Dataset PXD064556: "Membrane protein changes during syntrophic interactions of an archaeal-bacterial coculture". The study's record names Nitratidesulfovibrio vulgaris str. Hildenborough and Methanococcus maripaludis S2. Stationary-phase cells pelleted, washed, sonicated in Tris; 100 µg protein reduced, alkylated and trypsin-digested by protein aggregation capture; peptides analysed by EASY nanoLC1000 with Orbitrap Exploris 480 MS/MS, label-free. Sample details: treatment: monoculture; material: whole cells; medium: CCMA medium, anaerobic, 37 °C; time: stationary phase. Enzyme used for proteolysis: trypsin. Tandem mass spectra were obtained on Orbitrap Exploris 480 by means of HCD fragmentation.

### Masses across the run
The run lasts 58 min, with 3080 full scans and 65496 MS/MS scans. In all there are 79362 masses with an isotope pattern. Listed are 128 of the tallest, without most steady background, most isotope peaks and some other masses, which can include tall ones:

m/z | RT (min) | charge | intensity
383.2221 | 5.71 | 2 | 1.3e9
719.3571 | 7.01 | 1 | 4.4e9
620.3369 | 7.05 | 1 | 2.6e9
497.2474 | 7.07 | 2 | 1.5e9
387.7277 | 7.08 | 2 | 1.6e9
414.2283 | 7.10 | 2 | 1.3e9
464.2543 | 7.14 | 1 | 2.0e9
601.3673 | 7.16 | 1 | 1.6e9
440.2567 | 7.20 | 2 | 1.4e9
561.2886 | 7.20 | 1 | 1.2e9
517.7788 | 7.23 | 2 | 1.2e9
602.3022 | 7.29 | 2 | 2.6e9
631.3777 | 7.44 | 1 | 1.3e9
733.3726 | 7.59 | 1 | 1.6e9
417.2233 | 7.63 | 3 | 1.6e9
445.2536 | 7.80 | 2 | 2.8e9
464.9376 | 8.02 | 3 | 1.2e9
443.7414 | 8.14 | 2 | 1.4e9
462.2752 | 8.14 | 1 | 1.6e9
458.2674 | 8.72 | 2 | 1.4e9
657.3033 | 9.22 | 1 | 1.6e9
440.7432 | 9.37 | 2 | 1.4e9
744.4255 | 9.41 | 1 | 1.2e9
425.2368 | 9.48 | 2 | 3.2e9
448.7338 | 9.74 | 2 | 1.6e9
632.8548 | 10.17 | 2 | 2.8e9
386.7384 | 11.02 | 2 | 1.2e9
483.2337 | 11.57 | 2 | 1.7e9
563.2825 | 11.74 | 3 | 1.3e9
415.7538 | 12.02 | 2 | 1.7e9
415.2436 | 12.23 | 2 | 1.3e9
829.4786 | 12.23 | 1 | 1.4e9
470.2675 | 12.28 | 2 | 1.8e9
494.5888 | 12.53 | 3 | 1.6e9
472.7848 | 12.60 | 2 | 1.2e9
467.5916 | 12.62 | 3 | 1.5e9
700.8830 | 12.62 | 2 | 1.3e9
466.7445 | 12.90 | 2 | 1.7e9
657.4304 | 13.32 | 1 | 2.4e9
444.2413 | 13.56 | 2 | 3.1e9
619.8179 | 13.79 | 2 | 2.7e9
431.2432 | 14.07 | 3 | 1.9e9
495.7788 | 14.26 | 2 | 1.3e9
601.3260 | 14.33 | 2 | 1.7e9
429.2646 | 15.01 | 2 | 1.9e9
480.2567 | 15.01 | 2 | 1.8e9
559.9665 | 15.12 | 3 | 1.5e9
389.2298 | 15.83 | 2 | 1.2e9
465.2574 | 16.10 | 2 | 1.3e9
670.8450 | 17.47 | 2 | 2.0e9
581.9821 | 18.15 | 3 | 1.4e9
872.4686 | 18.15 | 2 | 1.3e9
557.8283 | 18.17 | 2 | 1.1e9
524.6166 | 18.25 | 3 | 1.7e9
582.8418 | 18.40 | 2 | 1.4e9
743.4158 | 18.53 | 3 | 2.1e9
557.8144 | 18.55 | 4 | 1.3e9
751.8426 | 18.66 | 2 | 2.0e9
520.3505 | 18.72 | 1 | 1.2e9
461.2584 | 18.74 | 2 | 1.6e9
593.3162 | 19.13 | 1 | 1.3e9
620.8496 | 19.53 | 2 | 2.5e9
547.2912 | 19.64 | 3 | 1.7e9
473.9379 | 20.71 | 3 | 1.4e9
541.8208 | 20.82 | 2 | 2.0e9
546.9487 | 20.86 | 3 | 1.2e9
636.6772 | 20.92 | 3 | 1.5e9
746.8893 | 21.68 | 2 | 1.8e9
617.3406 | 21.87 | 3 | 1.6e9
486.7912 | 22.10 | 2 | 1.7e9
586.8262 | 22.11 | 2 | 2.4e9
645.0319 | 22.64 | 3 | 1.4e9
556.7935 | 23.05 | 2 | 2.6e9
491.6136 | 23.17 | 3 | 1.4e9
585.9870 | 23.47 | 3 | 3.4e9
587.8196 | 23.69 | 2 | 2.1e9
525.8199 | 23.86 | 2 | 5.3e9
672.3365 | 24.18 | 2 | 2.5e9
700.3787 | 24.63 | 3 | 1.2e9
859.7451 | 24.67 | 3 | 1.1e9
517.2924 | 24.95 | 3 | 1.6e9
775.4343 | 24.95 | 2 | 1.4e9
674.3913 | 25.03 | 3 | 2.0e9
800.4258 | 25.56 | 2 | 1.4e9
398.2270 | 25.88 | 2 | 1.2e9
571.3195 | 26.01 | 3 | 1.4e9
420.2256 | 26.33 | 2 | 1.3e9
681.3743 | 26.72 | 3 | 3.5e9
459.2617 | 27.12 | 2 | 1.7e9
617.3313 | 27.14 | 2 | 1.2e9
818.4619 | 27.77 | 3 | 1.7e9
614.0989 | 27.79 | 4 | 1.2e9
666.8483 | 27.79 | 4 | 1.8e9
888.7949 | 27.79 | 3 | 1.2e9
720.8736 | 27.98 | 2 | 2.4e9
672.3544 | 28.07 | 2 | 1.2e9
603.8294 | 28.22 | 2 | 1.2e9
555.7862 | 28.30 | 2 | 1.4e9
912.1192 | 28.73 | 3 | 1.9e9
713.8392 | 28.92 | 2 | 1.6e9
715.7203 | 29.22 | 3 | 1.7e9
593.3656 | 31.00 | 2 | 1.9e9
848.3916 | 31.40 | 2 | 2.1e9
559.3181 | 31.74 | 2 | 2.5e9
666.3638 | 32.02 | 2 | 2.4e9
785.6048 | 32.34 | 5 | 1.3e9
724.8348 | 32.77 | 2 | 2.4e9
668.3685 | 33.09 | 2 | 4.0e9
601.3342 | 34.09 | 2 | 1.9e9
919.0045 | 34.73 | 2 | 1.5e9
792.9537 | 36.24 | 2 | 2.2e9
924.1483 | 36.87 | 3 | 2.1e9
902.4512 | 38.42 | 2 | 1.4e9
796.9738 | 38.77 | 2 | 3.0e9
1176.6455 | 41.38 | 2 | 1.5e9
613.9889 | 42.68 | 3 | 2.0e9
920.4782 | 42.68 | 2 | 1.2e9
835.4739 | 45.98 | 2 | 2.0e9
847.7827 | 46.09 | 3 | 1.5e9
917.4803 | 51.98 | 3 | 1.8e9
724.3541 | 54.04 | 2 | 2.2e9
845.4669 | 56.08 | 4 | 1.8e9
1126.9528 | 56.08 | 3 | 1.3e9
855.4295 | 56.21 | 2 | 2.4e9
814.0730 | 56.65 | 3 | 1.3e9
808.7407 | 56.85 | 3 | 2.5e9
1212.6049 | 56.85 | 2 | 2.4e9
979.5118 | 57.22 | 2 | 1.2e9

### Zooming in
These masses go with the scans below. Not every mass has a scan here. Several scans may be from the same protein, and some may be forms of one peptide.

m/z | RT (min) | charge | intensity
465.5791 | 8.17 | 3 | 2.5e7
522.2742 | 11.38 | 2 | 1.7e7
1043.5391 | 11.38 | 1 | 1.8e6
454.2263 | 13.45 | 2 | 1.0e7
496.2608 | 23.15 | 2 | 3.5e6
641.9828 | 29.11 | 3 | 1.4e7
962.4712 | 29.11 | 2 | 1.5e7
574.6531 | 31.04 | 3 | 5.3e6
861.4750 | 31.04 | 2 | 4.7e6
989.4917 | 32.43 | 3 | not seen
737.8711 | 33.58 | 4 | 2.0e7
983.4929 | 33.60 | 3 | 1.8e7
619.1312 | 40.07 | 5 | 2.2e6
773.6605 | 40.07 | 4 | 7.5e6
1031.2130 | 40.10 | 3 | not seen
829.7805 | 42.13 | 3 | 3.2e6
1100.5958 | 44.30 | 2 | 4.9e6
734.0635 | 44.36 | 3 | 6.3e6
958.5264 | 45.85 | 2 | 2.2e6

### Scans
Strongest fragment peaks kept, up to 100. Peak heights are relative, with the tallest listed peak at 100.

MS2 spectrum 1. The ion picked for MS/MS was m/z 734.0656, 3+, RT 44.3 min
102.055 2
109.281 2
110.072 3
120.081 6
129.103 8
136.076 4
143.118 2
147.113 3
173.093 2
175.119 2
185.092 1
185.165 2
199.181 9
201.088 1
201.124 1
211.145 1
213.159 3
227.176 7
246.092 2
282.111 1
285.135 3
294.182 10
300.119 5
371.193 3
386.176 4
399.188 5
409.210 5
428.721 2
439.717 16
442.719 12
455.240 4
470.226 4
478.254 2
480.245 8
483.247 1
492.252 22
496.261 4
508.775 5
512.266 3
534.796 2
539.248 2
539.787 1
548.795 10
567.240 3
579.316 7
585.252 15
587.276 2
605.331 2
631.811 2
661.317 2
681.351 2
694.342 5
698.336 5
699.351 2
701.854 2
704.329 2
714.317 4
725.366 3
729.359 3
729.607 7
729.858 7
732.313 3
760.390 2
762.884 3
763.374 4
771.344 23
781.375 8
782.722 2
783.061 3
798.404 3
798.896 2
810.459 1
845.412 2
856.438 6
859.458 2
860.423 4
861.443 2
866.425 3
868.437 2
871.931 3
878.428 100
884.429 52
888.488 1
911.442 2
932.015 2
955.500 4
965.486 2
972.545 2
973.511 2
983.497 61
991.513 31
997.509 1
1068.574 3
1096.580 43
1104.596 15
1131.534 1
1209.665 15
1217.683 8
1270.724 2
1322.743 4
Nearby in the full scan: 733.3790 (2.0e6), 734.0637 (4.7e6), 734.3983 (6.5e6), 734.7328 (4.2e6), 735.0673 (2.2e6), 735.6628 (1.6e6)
Assignment: HFGIGSDGLVLILPSDVADFK
ID confidence: 99%
Fragment assignments: 110.072 = Imm-H, 120.081 = Imm-F, 129.103 = y1-H2O, 147.113 = y1, 185.092 = internal PS, 185.165 = internal LV-CO, 199.181 = internal LI-CO, 211.145 = internal LP, 213.159 = internal LV, 227.176 = internal LI, 282.111 = internal PSD-H2O, 285.135 = b2, 294.182 = y2, 300.119 = internal PSD, 386.176 = b8(2+), 399.188 = internal PSDV, 409.210 = y3, 439.717 = y8(2+), 442.719 = b9(2+), 455.240 = b4, 470.226 = internal PSDVA, 480.245 = y4, 483.247 = b10-H2O(2+), 492.252 = b10(2+), 496.261 = y9(2+), 512.266 = b5, 539.787 = b11-H2O(2+), 548.795 = b11(2+), 579.316 = y5, 585.252 = internal PSDVAD, 605.331 = b12(2+), 694.342 = y6, 714.317 = b7, 771.344 = b8, 781.375 = y7, 856.438 = a9, 860.423 = y8-H2O, 866.425 = b9-H2O, 878.428 = y8, 884.429 = b9, 955.500 = a10, 965.486 = b10-H2O, 983.497 = b10, 991.513 = y9, 1096.580 = b11, 1104.596 = y10, 1209.665 = b12, 1217.683 = y11, 1322.743 = b13

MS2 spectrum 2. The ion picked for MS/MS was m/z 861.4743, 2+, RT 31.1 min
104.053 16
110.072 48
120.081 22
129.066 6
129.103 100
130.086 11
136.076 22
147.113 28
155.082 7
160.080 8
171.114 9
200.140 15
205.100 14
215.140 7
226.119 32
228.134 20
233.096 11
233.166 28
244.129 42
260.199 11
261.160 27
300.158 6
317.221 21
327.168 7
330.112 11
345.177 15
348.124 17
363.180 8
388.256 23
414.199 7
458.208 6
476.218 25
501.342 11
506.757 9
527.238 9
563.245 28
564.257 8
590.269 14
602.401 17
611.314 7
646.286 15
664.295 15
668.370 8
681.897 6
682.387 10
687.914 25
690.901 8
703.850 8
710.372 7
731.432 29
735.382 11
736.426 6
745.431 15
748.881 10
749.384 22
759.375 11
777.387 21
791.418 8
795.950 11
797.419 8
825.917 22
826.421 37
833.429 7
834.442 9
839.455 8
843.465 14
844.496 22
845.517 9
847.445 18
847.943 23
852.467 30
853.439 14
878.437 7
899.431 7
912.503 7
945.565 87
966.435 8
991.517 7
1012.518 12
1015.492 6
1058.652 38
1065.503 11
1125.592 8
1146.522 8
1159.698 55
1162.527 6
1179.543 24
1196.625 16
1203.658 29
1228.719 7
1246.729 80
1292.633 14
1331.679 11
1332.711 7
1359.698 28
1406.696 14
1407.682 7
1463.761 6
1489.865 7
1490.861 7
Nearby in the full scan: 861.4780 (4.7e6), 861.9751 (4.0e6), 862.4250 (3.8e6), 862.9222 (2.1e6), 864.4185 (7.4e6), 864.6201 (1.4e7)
Assignment: MTDKSTITIETLAGIK
ID confidence: 99%
Fragment assignments: 104.053 = Imm-M, 129.066 = internal AG, 129.103 = y1-H2O, 130.086 = y1-NH3, 147.113 = y1, 171.114 = internal GI, 205.100 = a2, 215.140 = internal TI, 233.096 = b2, 244.129 = internal DK, 260.199 = y2, 317.221 = y3, 327.168 = internal TDK-H2O, 330.112 = b3-H2O, 345.177 = internal TDK, 348.124 = b3, 388.256 = y4, 458.208 = b4-H2O, 476.218 = b4, 501.342 = y5, 563.245 = b5, 611.314 = b11(2+), 646.286 = b6-H2O, 664.295 = b6, 687.914 = y13(2+), 731.432 = y7, 736.426 = y14-H2O(2+), 745.431 = y14(2+), 749.384 = a7, 759.375 = b7-H2O, 777.387 = b7, 795.950 = y15(2+), 852.467 = precursor-H2O(2+), 878.437 = b8, 945.565 = y9, 991.517 = b9, 1058.652 = y10, 1159.698 = y11, 1228.719 = y12-H2O, 1246.729 = y12, 1489.865 = y14, 1490.861 = y14 13C

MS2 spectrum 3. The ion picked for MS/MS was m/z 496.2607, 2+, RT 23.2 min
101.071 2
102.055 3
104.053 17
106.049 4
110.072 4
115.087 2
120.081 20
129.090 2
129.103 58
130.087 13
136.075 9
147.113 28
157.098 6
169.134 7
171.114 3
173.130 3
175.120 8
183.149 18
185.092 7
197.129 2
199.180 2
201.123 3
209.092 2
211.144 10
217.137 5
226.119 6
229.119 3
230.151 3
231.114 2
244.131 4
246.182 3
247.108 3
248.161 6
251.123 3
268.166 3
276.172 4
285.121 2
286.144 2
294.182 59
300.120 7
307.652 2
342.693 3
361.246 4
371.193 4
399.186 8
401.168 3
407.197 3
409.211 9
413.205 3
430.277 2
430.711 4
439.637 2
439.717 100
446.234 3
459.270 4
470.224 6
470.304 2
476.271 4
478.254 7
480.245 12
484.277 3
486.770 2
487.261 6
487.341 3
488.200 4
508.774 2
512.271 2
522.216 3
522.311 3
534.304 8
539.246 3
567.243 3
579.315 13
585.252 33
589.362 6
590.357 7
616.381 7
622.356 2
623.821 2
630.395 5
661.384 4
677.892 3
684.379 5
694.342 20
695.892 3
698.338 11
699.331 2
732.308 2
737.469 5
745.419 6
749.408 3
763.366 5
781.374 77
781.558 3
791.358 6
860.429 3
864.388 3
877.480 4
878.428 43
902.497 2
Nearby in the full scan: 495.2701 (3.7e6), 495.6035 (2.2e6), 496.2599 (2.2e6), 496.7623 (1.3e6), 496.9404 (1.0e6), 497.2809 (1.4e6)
Compared with scan 1, the neutral mass is about 1208.67 Da lighter. Shared peaks include that scan's y2, y3, y4, y5, y6, y7, y8 and y8(2+).
Assignment: LPSDVADFK
ID confidence: 99%
Fragment assignments: 120.081 = Imm-F, 129.103 = y1-H2O, 130.087 = y1-NH3, 147.113 = y1, 157.098 = internal PS-CO, 171.114 = internal VA, 183.149 = a2, 185.092 = internal PS, 211.144 = b2, 276.172 = y2-H2O, 294.182 = y2, 300.120 = internal PSD, 399.186 = internal PSDV, 401.168 = internal DVAD, 409.211 = y3, 413.205 = b4, 430.711 = y8-H2O(2+), 439.717 = y8(2+), 470.224 = internal PSDVA, 480.245 = y4, 484.277 = a5, 512.271 = b5, 579.315 = y5, 585.252 = internal PSDVAD, 694.342 = y6, 698.338 = b7, 763.366 = y7-H2O, 781.374 = y7, 878.428 = y8

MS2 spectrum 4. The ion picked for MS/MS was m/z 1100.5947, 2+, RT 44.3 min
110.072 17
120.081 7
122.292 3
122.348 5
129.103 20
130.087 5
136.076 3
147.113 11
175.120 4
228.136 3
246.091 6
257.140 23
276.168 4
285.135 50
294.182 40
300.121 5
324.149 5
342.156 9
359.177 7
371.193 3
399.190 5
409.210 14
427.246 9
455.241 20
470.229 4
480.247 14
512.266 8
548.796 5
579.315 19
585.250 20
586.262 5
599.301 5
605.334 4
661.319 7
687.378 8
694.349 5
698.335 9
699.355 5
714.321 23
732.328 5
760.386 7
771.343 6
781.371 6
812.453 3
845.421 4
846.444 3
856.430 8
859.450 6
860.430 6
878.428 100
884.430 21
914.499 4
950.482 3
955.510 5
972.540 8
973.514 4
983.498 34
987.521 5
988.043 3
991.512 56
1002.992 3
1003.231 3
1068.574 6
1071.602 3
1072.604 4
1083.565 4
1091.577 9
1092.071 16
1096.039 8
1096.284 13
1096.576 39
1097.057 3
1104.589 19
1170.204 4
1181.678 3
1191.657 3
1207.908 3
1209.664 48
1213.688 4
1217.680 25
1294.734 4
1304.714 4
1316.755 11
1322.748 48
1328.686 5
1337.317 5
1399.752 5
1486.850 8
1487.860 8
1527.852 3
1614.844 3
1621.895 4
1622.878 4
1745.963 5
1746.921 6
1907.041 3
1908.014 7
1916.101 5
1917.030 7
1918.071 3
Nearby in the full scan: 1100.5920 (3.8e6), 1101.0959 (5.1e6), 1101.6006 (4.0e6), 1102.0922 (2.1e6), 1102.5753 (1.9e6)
Same neutral mass as scan 1, in a different charge state and at about the same time. Recurring here: scan 1's y4, y5, y6, y7, y8, y9, y10 and y11.
Assignment: HFGIGSDGLVLILPSDVADFK
ID confidence: 99%
Fragment assignments: 110.072 = Imm-H, 120.081 = Imm-F, 129.103 = y1-H2O, 130.087 = y1-NH3, 147.113 = y1, 228.136 = internal GIG, 257.140 = a2, 285.135 = b2, 294.182 = y2, 300.121 = internal PSD, 324.149 = b3-H2O, 342.156 = b3, 399.190 = internal PSDV, 409.210 = y3, 427.246 = a4, 455.241 = b4, 470.229 = internal PSDVA, 480.247 = y4, 512.266 = b5, 548.796 = b11(2+), 579.315 = y5, 585.250 = internal PSDVAD, 599.301 = b6, 605.334 = b12(2+), 694.349 = y6, 714.321 = b7, 771.343 = b8, 781.371 = y7, 856.430 = a9, 878.428 = y8, 884.430 = b9, 983.498 = b10, 991.512 = y9, 1091.577 = precursor-H2O(2+), 1092.071 = precursor-NH3(2+), 1096.576 = b11, 1104.589 = y10, 1181.678 = a12, 1191.657 = b12-H2O, 1209.664 = b12, 1217.680 = y11, 1316.755 = y12, 1322.748 = b13, 1486.850 = y14, 1487.860 = y14 13C
Looks chimeric with: NMITGASQADAAVLVVNVDDAK, charge 2, m/z 1101.55; its peaks: 246.091 = b2, 359.177 = b3, 661.319 = y6, 760.386 = y7, 859.450 = y8, 972.540 = y9, 1071.602 = y10, 1213.688 = y12, 1399.752 = y14, 1614.844 = y16

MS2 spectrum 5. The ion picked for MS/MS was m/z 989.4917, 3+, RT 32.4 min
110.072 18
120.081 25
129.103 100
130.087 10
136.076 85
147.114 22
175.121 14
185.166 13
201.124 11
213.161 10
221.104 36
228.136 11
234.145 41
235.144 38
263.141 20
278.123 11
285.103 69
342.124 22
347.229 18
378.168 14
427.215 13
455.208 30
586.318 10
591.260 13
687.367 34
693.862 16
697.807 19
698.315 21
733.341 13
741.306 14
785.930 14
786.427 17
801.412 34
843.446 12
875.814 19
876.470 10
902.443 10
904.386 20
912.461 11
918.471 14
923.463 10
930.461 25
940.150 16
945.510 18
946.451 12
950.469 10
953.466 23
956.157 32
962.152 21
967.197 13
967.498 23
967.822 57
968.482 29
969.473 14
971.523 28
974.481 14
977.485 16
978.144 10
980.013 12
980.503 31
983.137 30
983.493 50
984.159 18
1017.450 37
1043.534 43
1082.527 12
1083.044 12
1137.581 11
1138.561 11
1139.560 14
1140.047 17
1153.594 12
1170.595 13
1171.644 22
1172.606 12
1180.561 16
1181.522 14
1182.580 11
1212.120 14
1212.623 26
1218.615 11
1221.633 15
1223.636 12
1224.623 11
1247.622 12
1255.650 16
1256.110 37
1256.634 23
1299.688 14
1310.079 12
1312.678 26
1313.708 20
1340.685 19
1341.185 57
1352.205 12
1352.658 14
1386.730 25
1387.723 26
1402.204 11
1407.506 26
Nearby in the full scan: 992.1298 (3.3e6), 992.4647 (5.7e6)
Assignment: M(ox)HGLGNDYIYVDAISQKIENPNEISK with an M+2 precursor
ID confidence: 60%
Next best: MH(ox)GLGNDYIYVDAISQKIENPNEISK with an M+2 precursor 35%
Fragment assignments for the leading candidate: 110.072 = Imm-H, 129.103 = y1-H2O, 130.087 = y1-NH3, 136.076 = Imm-Y, 147.114 = y1, 221.104 = b2-CH4SO, 228.136 = internal GLG, 234.145 = y2, 278.123 = b3-CH4SO, 285.103 = b2, 342.124 = b3, 347.229 = y3, 378.168 = internal YVD, 427.215 = a4, 455.208 = b4, 586.318 = y10(2+), 687.367 = y6, 693.862 = y12(2+), 697.807 = b12(2+), 741.306 = b7, 785.930 = y14(2+), 786.427 = y14(2+) 13C, 801.412 = y7, 843.446 = y15(2+), 930.461 = y8, 983.137 = precursor-NH3(3+), 1017.450 = b9, 1043.534 = y9, 1082.527 = b19(2+), 1139.560 = b20(2+), 1171.644 = y10, 1218.615 = y21-NH3(2+), 1299.688 = y11, 1340.685 = y24(2+), 1341.185 = y24(2+) 13C, 1386.730 = y12, 1387.723 = y12 13C

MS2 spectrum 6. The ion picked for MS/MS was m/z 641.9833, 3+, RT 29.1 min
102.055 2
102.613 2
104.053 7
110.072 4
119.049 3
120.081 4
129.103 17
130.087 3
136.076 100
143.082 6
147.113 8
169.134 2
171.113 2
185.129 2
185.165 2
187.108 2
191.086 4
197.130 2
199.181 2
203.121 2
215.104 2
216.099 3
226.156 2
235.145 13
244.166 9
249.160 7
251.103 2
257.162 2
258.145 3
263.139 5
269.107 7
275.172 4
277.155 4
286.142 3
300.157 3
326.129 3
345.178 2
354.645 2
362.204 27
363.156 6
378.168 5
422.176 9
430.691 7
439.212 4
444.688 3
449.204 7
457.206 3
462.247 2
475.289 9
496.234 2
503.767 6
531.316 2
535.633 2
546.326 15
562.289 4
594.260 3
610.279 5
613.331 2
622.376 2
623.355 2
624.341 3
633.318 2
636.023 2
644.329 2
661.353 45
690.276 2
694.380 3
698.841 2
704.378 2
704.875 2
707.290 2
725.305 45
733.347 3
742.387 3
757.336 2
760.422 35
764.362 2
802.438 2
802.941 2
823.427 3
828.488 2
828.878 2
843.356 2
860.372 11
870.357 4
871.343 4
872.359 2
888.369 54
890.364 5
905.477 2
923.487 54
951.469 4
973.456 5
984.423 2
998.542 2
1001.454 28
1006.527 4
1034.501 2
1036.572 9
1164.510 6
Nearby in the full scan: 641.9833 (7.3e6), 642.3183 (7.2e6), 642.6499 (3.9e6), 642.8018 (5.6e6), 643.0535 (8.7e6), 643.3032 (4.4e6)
Assignment: MHGLGNDYIYVDAISQK
ID confidence: 99%
Fragment assignments: 104.053 = Imm-M, 110.072 = Imm-H, 129.103 = y1-H2O, 130.087 = y1-NH3, 136.076 = Imm-Y, 147.113 = y1, 171.113 = internal GL, 185.129 = internal AI, 187.108 = internal VD-CO, 215.104 = internal VD, 216.099 = internal SQ, 235.145 = internal YV-CO, 249.160 = internal YI-CO, 257.162 = y2-H2O, 258.145 = y2-NH3, 263.139 = internal YV, 269.107 = b2, 275.172 = y2, 277.155 = internal YI, 286.142 = internal VDA, 300.157 = internal DAI, 326.129 = b3, 345.178 = y3-NH3, 354.645 = b7-NH3(2+), 362.204 = y3, 363.156 = b7(2+), 378.168 = internal YVD, 439.212 = b4, 444.688 = b8(2+), 449.204 = internal YVDA, 462.247 = y8(2+), 475.289 = y4, 496.234 = b5, 546.326 = y5, 610.279 = b6, 644.329 = y6-NH3, 661.353 = y6, 707.290 = b7-H2O, 725.305 = b7, 760.422 = y7, 860.372 = a8, 870.357 = b8-H2O, 871.343 = b8-NH3, 888.369 = b8, 905.477 = y8-H2O, 923.487 = y8, 973.456 = a9, 984.423 = b9-NH3, 1001.454 = b9, 1036.572 = y9, 1164.510 = b10

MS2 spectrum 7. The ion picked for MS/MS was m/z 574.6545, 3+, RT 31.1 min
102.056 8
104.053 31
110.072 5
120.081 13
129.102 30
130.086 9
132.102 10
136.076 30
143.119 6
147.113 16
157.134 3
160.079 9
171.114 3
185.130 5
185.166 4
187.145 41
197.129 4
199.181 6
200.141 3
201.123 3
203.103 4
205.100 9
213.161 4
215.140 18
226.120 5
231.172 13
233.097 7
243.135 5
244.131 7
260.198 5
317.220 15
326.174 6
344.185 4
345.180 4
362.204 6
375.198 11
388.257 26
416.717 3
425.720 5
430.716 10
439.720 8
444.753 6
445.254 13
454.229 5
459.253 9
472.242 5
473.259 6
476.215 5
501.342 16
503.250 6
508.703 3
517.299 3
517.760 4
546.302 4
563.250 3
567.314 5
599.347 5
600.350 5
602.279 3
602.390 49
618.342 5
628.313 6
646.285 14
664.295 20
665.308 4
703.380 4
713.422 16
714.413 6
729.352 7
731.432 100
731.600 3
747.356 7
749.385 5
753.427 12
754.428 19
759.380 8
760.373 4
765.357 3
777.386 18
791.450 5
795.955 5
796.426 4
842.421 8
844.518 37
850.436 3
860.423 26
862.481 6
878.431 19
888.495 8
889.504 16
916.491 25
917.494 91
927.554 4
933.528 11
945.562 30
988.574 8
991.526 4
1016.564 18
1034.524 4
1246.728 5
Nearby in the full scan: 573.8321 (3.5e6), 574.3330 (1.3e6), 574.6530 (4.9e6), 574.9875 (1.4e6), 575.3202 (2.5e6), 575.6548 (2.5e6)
Same neutral mass as scan 2, in a different charge state and at about the same time. Recurring here: scan 2's y2, y3, y4, y5, y7, y9, y12 and y15(2+).
Assignment: MTDKSTITIETLAGIK
ID confidence: 99%
Fragment assignments: 102.056 = Imm-E, 104.053 = Imm-M, 129.102 = y1-H2O, 130.086 = y1-NH3, 143.119 = internal GI-CO, 147.113 = y1, 157.134 = internal LA-CO, 171.114 = internal GI, 185.130 = internal LA, 187.145 = internal TI-CO, 197.129 = internal TI-H2O, 205.100 = a2, 215.140 = internal TI, 233.097 = b2, 243.135 = internal IE, 244.131 = internal DK, 260.198 = y2, 317.220 = y3, 326.174 = internal TIE-H2O, 344.185 = internal TIE, 345.180 = internal TDK, 388.257 = y4, 430.716 = b8-H2O(2+), 439.720 = b8(2+), 476.215 = b4, 501.342 = y5, 563.250 = b5, 602.390 = y6, 646.285 = b6-H2O, 664.295 = b6, 713.422 = y7-H2O, 714.413 = y7-NH3, 731.432 = y7, 749.385 = a7, 759.380 = b7-H2O, 777.386 = b7, 795.955 = y15(2+), 844.518 = y8, 850.436 = a8, 860.423 = b8-H2O, 878.431 = b8, 927.554 = y9-H2O, 945.562 = y9, 991.526 = b9, 1246.728 = y12

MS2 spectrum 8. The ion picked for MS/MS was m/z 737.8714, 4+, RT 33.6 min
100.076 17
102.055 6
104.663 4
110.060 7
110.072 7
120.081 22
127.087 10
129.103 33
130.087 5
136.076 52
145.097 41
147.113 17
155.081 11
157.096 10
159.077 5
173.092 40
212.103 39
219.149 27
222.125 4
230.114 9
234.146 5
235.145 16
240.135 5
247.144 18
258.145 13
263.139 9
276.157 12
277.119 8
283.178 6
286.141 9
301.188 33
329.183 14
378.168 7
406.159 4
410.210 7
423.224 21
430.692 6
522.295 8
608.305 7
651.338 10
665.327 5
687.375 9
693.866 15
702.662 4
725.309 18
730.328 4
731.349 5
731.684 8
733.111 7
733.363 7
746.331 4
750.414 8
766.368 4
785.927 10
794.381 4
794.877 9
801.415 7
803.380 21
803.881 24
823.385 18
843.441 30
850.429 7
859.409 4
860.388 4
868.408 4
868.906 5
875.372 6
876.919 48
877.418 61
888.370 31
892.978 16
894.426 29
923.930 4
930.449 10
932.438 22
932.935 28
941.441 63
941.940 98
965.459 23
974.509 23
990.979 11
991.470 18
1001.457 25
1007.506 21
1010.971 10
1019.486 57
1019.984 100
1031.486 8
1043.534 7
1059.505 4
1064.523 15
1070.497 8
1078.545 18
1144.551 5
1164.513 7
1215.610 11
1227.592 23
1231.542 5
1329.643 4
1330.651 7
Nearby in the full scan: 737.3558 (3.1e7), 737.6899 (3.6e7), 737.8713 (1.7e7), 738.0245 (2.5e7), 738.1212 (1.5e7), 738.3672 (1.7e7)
Compared with scan 6, the neutral mass is about 1024.53 Da heavier. Shared peaks include that scan's b7, b8, b9, b10 and y1. Moved by the same mass, divided by the ion's charge: that scan's y8(2+) to 974.509 (y17(2+) here).
Assignment: MHGLGNDYIYVDAISQKIENPNEISK
ID confidence: 99%
Fragment assignments: 102.055 = Imm-E, 110.072 = Imm-H, 129.103 = y1-H2O, 130.087 = y1-NH3, 136.076 = Imm-Y, 147.113 = y1, 234.146 = y2, 687.375 = y6, 693.866 = y12(2+), 725.309 = b7, 733.363 = precursor-H2O(4+), 750.414 = y13(2+), 785.927 = y14(2+), 801.415 = y7, 843.441 = y15(2+), 888.370 = b8, 892.978 = y16(2+), 930.449 = y8, 974.509 = y17(2+), 1001.457 = b9, 1043.534 = y9, 1164.513 = b10
Looks chimeric with: ATGVEFEFNHALAGDEVFEK, charge 3, m/z 737.35; its peaks: 173.092 = b2, 230.114 = b3, 276.157 = y2, 329.183 = b4, 423.224 = y3, 522.295 = y4, 651.338 = y5, 766.368 = y6, 823.385 = y7, 894.426 = y8, 1007.506 = y9, 1078.545 = y10, 1215.610 = y11, 1329.643 = y12

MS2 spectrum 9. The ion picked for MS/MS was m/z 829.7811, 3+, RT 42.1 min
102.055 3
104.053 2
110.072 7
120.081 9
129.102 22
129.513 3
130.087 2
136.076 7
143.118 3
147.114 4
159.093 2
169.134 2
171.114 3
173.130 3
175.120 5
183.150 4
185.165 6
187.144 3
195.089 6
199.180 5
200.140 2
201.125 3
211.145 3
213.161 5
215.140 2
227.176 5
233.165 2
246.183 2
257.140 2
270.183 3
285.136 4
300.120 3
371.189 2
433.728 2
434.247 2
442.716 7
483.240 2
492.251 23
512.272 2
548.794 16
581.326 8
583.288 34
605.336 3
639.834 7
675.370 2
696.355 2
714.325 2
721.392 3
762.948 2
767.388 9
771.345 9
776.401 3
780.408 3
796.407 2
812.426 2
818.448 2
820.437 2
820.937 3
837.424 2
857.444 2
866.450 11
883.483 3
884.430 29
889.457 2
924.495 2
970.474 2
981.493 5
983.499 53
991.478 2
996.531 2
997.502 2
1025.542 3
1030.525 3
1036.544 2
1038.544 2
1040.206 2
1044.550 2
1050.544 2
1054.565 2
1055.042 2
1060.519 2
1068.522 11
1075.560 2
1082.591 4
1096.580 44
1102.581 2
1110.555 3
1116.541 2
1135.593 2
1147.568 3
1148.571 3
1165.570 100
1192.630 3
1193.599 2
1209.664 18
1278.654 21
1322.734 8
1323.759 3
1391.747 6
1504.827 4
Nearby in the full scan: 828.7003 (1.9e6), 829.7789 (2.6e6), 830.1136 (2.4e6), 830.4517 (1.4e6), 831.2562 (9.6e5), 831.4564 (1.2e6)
Against scan 1, the neutral mass is about 287.15 Da heavier. Shared peaks include scan 1's b9(2+), b10, b10(2+), b11, b11(2+), b12, b12(2+) and b13. Shifted by that mass: scan 1's y2 to 581.326 (y4 here), y3 to 696.355 (y5 here), y4 to 767.388 (y6 here), y5 to 866.450 (y7 here), y6 to 981.493 (y8 here).
Assignment: HFGIGSDGLVLILPSDVADFKMR
ID confidence: 99%
Fragment assignments: 104.053 = Imm-M, 110.072 = Imm-H, 120.081 = Imm-F, 143.118 = internal GI-CO, 171.114 = internal GI, 175.120 = y1, 183.150 = internal LP-CO, 185.165 = internal LV-CO, 199.180 = internal LI-CO, 211.145 = internal LP, 213.161 = internal LV, 227.176 = internal LI, 257.140 = a2, 270.183 = internal GLV, 285.136 = b2, 300.120 = internal PSD, 433.728 = y7(2+), 442.716 = b9(2+), 483.240 = b10-H2O(2+), 492.251 = b10(2+), 548.794 = b11(2+), 581.326 = y4, 583.288 = y10(2+), 605.336 = b12(2+), 639.834 = y11(2+), 696.355 = y5, 714.325 = b7, 767.388 = y6, 771.345 = b8, 866.450 = y7, 884.430 = b9, 981.493 = y8, 983.499 = b10, 1068.522 = y9, 1082.591 = b21-H2O(2+), 1096.580 = b11, 1147.568 = y10-H2O, 1148.571 = y10-H2O 13C, 1165.570 = y10, 1209.664 = b12, 1278.654 = y11, 1322.734 = b13, 1391.747 = y12, 1504.827 = y13

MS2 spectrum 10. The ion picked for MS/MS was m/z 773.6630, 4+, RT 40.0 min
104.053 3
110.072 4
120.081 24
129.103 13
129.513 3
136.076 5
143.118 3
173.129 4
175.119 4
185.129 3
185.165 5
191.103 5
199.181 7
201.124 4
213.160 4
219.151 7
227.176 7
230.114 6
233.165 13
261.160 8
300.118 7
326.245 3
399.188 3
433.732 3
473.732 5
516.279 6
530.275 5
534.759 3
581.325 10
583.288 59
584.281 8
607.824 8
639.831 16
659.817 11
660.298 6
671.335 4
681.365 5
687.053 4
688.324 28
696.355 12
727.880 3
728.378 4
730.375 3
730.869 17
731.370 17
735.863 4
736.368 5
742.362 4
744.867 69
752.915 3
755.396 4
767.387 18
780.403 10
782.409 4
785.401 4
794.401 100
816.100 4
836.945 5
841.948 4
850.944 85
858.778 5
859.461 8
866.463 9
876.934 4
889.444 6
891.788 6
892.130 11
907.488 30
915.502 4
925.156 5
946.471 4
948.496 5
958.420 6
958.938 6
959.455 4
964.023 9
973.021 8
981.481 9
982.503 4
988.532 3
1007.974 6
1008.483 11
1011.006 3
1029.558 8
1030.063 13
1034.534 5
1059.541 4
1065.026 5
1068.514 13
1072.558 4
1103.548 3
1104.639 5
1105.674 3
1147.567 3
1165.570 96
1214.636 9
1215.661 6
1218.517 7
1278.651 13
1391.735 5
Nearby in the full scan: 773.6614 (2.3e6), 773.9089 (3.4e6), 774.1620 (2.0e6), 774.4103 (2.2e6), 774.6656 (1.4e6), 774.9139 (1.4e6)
Against scan 9, the neutral mass is about 604.30 Da heavier. Recurring here: scan 9's y7(2+), y8, y9, y10, y10(2+), y11, y11(2+) and y12. Moved by the same mass, divided by the ion's charge: that scan's b2 to 889.444 (b7 here), b9(2+) to 744.867 (b14(2+) here), b10(2+) to 794.401 (b15(2+) here), b11(2+) to 850.944 (b16(2+) here), b12(2+) to 907.488 (b17(2+) here).
Assignment: FVSDRHFGIGSDGLVLILPSDVADFKMR
ID confidence: 99%
Fragment assignments: 104.053 = Imm-M, 110.072 = Imm-H, 120.081 = Imm-F, 175.119 = y1, 185.165 = internal LV-CO, 199.181 = internal LI-CO, 213.160 = internal LV, 219.151 = a2, 227.176 = internal LI, 300.118 = internal PSD, 326.245 = internal LVL, 399.188 = internal PSDV, 433.732 = y7(2+), 473.732 = b8(2+), 530.275 = b9(2+), 534.759 = y9(2+), 581.325 = y4, 583.288 = y10(2+), 639.831 = y11(2+), 659.817 = b12(2+), 688.324 = b13(2+), 696.355 = y5, 735.863 = b14-H2O(2+), 736.368 = b14-H2O(2+) 13C, 742.362 = b6, 744.867 = b14(2+), 752.915 = y13(2+), 767.387 = y6, 785.401 = b15-H2O(2+), 794.401 = b15(2+), 841.948 = b16-H2O(2+), 850.944 = b16(2+), 866.463 = y7, 889.444 = b7, 907.488 = b17(2+), 964.023 = b18(2+), 981.481 = y8, 988.532 = y18(2+), 1059.541 = b9, 1068.514 = y9, 1147.567 = y10-H2O, 1165.570 = y10, 1278.651 = y11, 1391.735 = y12

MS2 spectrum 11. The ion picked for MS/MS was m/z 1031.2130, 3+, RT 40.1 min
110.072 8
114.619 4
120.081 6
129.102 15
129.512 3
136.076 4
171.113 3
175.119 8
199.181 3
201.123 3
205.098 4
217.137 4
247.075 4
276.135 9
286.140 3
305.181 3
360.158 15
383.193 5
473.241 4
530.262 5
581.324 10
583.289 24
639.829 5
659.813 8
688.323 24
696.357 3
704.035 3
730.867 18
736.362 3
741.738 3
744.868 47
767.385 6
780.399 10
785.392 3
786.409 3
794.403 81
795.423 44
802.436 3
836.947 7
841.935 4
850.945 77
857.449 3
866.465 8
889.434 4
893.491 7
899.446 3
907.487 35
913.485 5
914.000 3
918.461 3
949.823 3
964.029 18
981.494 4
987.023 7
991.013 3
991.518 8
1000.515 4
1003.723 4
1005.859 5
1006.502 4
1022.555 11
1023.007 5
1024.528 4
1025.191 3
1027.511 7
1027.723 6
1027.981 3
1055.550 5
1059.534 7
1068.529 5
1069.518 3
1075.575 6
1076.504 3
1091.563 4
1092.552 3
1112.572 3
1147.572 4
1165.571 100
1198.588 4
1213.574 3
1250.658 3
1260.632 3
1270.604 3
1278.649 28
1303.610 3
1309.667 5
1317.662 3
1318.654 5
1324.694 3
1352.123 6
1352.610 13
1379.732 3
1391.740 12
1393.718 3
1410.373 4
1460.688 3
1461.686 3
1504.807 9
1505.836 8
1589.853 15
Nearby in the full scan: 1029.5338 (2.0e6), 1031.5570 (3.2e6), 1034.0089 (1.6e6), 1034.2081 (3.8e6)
Same neutral mass as scan 10, in a different charge state and at about the same time. Recurring here: scan 10's y7, y8, y9, y10, y10(2+), y11, y11(2+) and y12.
Assignment: FVSDRHFGIGSDGLVLILPSDVADFKMR
ID confidence: 99%
Fragment assignments: 110.072 = Imm-H, 120.081 = Imm-F, 171.113 = internal GI, 175.119 = y1, 205.098 = internal FG, 286.140 = internal DGL, 581.324 = y4, 583.289 = y10(2+), 639.829 = y11(2+), 659.813 = b12(2+), 688.323 = b13(2+), 696.357 = y5, 736.362 = b14-NH3(2+), 744.868 = b14(2+), 767.385 = y6, 785.392 = b15-H2O(2+), 794.403 = b15(2+), 802.436 = y14(2+), 841.935 = b16-H2O(2+), 850.945 = b16(2+), 866.465 = y7, 889.434 = b7, 907.487 = b17(2+), 964.029 = b18(2+), 981.494 = y8, 1025.191 = precursor-H2O(3+), 1059.534 = b9, 1068.529 = y9, 1147.572 = y10-H2O, 1165.571 = y10, 1260.632 = y11-H2O, 1278.649 = y11, 1379.732 = y25(2+), 1391.740 = y12, 1393.718 = b26(2+), 1504.807 = y13

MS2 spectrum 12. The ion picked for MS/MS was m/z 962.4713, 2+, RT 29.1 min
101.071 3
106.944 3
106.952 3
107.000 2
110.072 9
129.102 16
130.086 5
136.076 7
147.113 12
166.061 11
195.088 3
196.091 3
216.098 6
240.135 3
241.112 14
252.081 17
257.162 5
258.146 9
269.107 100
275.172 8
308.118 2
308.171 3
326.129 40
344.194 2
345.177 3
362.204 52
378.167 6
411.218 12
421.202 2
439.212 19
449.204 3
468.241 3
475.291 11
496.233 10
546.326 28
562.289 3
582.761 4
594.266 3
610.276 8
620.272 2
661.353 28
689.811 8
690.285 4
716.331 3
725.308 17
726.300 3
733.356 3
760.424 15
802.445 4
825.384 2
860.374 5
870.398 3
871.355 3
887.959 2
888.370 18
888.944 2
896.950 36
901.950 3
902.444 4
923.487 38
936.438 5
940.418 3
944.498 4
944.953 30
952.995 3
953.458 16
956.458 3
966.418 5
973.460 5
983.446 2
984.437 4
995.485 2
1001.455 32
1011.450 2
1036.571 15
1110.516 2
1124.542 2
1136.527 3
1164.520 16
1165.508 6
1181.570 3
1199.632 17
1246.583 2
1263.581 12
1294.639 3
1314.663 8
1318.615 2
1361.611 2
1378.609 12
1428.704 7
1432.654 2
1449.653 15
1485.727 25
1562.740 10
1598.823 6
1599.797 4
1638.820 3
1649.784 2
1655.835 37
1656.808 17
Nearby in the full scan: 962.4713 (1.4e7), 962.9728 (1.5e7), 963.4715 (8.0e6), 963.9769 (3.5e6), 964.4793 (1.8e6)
Same neutral mass as scan 6, at another charge and at about the same time. Recurring here: scan 6's y2, y3, y4, y5, y6, y7, y8 and y9.
Assignment: MHGLGNDYIYVDAISQK
ID confidence: 99%
Fragment assignments: 101.071 = Imm-Q, 110.072 = Imm-H, 129.102 = y1-H2O, 130.086 = y1-NH3, 136.076 = Imm-Y, 147.113 = y1, 195.088 = internal HG, 216.098 = internal SQ, 241.112 = a2, 257.162 = y2-H2O, 258.146 = y2-NH3, 269.107 = b2, 275.172 = y2, 308.118 = b3-H2O, 308.171 = internal HGL, 326.129 = b3, 344.194 = y3-H2O, 345.177 = y3-NH3, 362.204 = y3, 378.167 = internal YVD, 411.218 = a4, 421.202 = b4-H2O, 439.212 = b4, 449.204 = internal YVDA, 468.241 = a5, 475.291 = y4, 496.233 = b5, 546.326 = y5, 582.761 = b10(2+), 610.276 = b6, 661.353 = y6, 689.811 = b12(2+), 716.331 = b13-H2O(2+), 725.308 = b7, 760.424 = y7, 825.384 = b15(2+), 860.374 = a8, 888.370 = b8, 896.950 = y16(2+), 923.487 = y8, 953.458 = precursor-H2O(2+), 973.460 = a9, 983.446 = b9-H2O, 984.437 = b9-NH3, 1001.455 = b9, 1036.571 = y9, 1136.527 = a10, 1164.520 = b10, 1199.632 = y10, 1263.581 = b11, 1314.663 = y11, 1378.609 = b12, 1428.704 = y12, 1449.653 = b13, 1485.727 = y13, 1562.740 = b14, 1598.823 = y14, 1638.820 = y15-NH3, 1655.835 = y15

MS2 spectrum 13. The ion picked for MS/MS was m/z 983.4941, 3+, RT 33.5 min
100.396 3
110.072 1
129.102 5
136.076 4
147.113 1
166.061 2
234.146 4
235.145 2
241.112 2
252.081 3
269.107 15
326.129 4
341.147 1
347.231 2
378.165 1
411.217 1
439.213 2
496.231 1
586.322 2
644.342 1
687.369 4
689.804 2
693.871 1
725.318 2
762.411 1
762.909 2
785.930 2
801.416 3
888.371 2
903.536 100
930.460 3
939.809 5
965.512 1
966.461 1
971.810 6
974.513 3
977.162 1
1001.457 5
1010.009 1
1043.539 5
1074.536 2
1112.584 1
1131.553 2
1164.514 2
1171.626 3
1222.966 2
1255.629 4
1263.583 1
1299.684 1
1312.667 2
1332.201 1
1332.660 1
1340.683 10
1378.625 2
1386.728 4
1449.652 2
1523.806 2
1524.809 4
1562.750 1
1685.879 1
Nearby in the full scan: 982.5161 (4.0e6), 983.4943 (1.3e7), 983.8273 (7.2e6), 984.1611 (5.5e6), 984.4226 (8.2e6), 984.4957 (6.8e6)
Same neutral mass as scan 8, in a different charge state and at about the same time. The peaks in common include that scan's y2, y6, y7, y8, y9, y12(2+), y14(2+) and y17(2+).
Assignment: MHGLGNDYIYVDAISQKIENPNEISK
ID confidence: 99%
Fragment assignments: 110.072 = Imm-H, 129.102 = y1-H2O, 136.076 = Imm-Y, 147.113 = y1, 234.146 = y2, 241.112 = a2, 269.107 = b2, 326.129 = b3, 341.147 = internal ENP, 347.231 = y3, 378.165 = internal YVD, 411.217 = a4, 439.213 = b4, 496.231 = b5, 586.322 = y10(2+), 687.369 = y6, 689.804 = b12(2+), 693.871 = y12(2+), 785.930 = y14(2+), 801.416 = y7, 888.371 = b8, 930.460 = y8, 939.809 = y25(3+), 965.512 = y17-H2O(2+), 974.513 = y17(2+), 1001.457 = b9, 1010.009 = b18(2+), 1043.539 = y9, 1074.536 = b19(2+), 1112.584 = y19(2+), 1131.553 = b20(2+), 1164.514 = b10, 1171.626 = y10, 1255.629 = y22(2+), 1263.583 = b11, 1299.684 = y11, 1340.683 = y24(2+), 1378.625 = b12, 1386.728 = y12, 1449.652 = b13, 1562.750 = b14, 1685.879 = y15

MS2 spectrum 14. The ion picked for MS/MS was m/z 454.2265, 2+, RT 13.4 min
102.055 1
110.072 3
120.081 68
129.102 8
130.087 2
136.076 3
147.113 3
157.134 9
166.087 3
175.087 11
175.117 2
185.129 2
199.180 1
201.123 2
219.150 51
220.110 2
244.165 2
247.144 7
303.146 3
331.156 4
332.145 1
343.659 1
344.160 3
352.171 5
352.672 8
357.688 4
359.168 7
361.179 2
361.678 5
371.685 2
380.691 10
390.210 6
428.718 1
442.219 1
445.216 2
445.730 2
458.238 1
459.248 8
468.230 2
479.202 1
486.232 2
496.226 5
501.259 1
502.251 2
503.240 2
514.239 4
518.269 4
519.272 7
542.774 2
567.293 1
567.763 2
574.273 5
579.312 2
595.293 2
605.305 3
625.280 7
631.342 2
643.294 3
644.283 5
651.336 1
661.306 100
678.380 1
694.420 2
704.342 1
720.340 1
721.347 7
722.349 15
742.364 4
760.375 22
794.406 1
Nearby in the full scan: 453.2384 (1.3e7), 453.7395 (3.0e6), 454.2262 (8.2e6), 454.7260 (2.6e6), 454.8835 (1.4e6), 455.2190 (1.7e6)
Assignment: FVSDRHF
ID confidence: 99%
Fragment assignments: 110.072 = Imm-H, 120.081 = Imm-F, 166.087 = y1, 219.150 = a2, 247.144 = b2, 303.146 = y2, 331.156 = y5(2+), 359.168 = internal SDR, 371.685 = b6(2+), 380.691 = y6(2+), 442.219 = y3-NH3, 445.216 = precursor-H2O(2+), 458.238 = internal VSDR, 459.248 = y3, 496.226 = internal SDRH, 574.273 = y4, 605.305 = b5, 643.294 = y5-H2O, 644.283 = y5-NH3, 661.306 = y5, 742.364 = b6, 760.375 = y6

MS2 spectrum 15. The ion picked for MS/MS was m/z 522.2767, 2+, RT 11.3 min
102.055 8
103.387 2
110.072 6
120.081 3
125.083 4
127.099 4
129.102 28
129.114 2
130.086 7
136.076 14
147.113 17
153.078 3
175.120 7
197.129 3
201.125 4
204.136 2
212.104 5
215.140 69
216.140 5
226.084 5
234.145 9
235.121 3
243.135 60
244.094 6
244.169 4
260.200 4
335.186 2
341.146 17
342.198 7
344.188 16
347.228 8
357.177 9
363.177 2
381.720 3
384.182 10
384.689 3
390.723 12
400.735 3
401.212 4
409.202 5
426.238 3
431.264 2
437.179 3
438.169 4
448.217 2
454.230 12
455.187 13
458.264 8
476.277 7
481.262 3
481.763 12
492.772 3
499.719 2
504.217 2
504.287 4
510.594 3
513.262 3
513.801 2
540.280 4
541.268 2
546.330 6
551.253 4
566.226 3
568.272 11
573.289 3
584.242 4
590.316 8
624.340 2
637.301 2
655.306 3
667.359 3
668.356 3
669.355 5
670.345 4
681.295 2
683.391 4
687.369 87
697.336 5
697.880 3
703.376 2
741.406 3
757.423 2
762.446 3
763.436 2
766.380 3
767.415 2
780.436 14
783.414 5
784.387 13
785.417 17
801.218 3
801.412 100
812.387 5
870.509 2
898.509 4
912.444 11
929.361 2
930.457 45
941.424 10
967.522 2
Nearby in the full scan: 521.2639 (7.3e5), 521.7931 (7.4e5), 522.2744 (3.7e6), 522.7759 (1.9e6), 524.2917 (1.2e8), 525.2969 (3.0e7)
Relative to scan 8, this peptide measures about 1904.92 Da lighter. Shared peaks include scan 8's y1, y2, y6, y7 and y8.
Assignment: IENPNEISK
ID confidence: 99%
Fragment assignments: 102.055 = Imm-E, 129.102 = y1-H2O, 130.086 = y1-NH3, 147.113 = y1, 201.125 = internal IS, 212.104 = internal NP, 215.140 = a2, 226.084 = internal EN-H2O, 234.145 = y2, 243.135 = b2, 244.094 = internal EN, 335.186 = y6-H2O(2+), 341.146 = internal ENP, 344.188 = y6(2+), 347.228 = y3, 357.177 = b3, 401.212 = y7(2+), 426.238 = a4, 454.230 = b4, 455.187 = internal ENPN, 458.264 = y4-H2O, 476.277 = y4, 540.280 = a5, 551.253 = b5-NH3, 568.272 = b5, 573.289 = y5-NH3, 590.316 = y5, 669.355 = y6-H2O, 670.345 = y6-NH3, 687.369 = y6, 784.387 = y7-NH3, 801.412 = y7, 912.444 = y8-H2O, 930.457 = y8

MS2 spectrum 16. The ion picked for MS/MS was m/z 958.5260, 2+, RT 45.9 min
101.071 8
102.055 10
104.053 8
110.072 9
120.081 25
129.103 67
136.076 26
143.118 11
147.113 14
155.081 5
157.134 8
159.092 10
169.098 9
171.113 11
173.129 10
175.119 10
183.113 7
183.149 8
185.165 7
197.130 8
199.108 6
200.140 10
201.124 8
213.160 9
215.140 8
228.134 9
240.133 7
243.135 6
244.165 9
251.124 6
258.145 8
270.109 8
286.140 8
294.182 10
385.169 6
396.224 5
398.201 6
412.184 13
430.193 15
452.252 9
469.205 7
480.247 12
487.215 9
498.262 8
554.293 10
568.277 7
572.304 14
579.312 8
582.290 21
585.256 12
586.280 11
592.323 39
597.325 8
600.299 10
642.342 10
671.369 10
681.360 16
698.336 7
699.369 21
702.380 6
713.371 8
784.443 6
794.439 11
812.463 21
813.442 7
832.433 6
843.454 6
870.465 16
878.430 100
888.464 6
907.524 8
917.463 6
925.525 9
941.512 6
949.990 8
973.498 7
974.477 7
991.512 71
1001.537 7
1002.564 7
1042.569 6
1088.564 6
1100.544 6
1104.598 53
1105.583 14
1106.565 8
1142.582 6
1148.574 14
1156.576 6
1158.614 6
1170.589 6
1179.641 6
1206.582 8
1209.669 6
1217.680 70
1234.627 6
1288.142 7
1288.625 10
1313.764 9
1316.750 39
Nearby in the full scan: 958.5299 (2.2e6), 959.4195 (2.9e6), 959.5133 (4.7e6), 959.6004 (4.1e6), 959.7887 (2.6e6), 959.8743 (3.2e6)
Against scan 4, this peptide measures about 284.14 Da lighter. Shared peaks include that scan's y2, y4, y5, y8, y9, y10, y11 and y12. Shifted by that mass: scan 4's b5 to 228.134 (b3 here), b7 to 430.193 (b5 here), b8 to 487.215 (b6 here), b9 to 600.299 (b7 here), b10 to 699.369 (b8 here).
Assignment: GIGSDGLVLILPSDVADFK
ID confidence: 99%
Fragment assignments: 120.081 = Imm-F, 129.103 = y1-H2O, 143.118 = a2, 147.113 = y1, 171.113 = b2, 185.165 = internal LV-CO, 200.140 = a3, 213.160 = internal LV, 228.134 = b3, 240.133 = internal IGS-H2O, 258.145 = internal IGS, 286.140 = internal DGL, 294.182 = y2, 412.184 = b5-H2O, 430.193 = b5, 469.205 = b6-H2O, 480.247 = y4, 487.215 = b6, 572.304 = a7, 579.312 = y5, 582.290 = b7-H2O, 585.256 = internal PSDVAD, 600.299 = b7, 671.369 = a8, 681.360 = b8-H2O, 699.369 = b8, 794.439 = b9-H2O, 812.463 = b9, 878.430 = y8, 907.524 = b10-H2O, 925.525 = b10, 973.498 = y9-H2O, 974.477 = y9-NH3, 991.512 = y9, 1104.598 = y10, 1217.680 = y11, 1316.750 = y12

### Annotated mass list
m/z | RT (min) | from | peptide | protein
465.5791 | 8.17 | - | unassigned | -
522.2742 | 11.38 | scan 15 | IENPNEISK | dapF
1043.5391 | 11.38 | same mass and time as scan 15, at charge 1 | IENPNEISK | dapF
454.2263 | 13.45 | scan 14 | FVSDRHF | dapF
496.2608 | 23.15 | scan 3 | LPSDVADFK | dapF
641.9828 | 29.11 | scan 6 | MHGLGNDYIYVDAISQK | dapF
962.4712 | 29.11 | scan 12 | MHGLGNDYIYVDAISQK | dapF
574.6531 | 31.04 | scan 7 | MTDKSTITIETLAGIK | dapF
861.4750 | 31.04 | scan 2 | MTDKSTITIETLAGIK | dapF
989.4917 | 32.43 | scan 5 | M(ox)HGLGNDYIYVDAISQKIENPNEISK with an M+2 precursor (site uncertain) | dapF
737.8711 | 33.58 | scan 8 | MHGLGNDYIYVDAISQKIENPNEISK | dapF
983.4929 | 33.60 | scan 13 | MHGLGNDYIYVDAISQKIENPNEISK | dapF
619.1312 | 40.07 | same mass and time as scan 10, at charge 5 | FVSDRHFGIGSDGLVLILPSDVADFKMR | dapF
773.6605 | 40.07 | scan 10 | FVSDRHFGIGSDGLVLILPSDVADFKMR | dapF
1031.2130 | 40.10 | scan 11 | FVSDRHFGIGSDGLVLILPSDVADFKMR | dapF
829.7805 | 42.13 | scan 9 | HFGIGSDGLVLILPSDVADFKMR | dapF
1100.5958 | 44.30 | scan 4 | HFGIGSDGLVLILPSDVADFK | dapF
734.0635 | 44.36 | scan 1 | HFGIGSDGLVLILPSDVADFK | dapF
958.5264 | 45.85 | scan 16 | GIGSDGLVLILPSDVADFK | dapF

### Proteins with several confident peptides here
- Scans 1, 2, 3, 4, 5, 6, 7, 8, 9, 10, 11, 12, 13, 14, 15 and 16: 10 peptides of Diaminopimelate epimerase (dapF, Q6LYS1). These scans cover residues 6-59 and 87-102 of its 277 residues.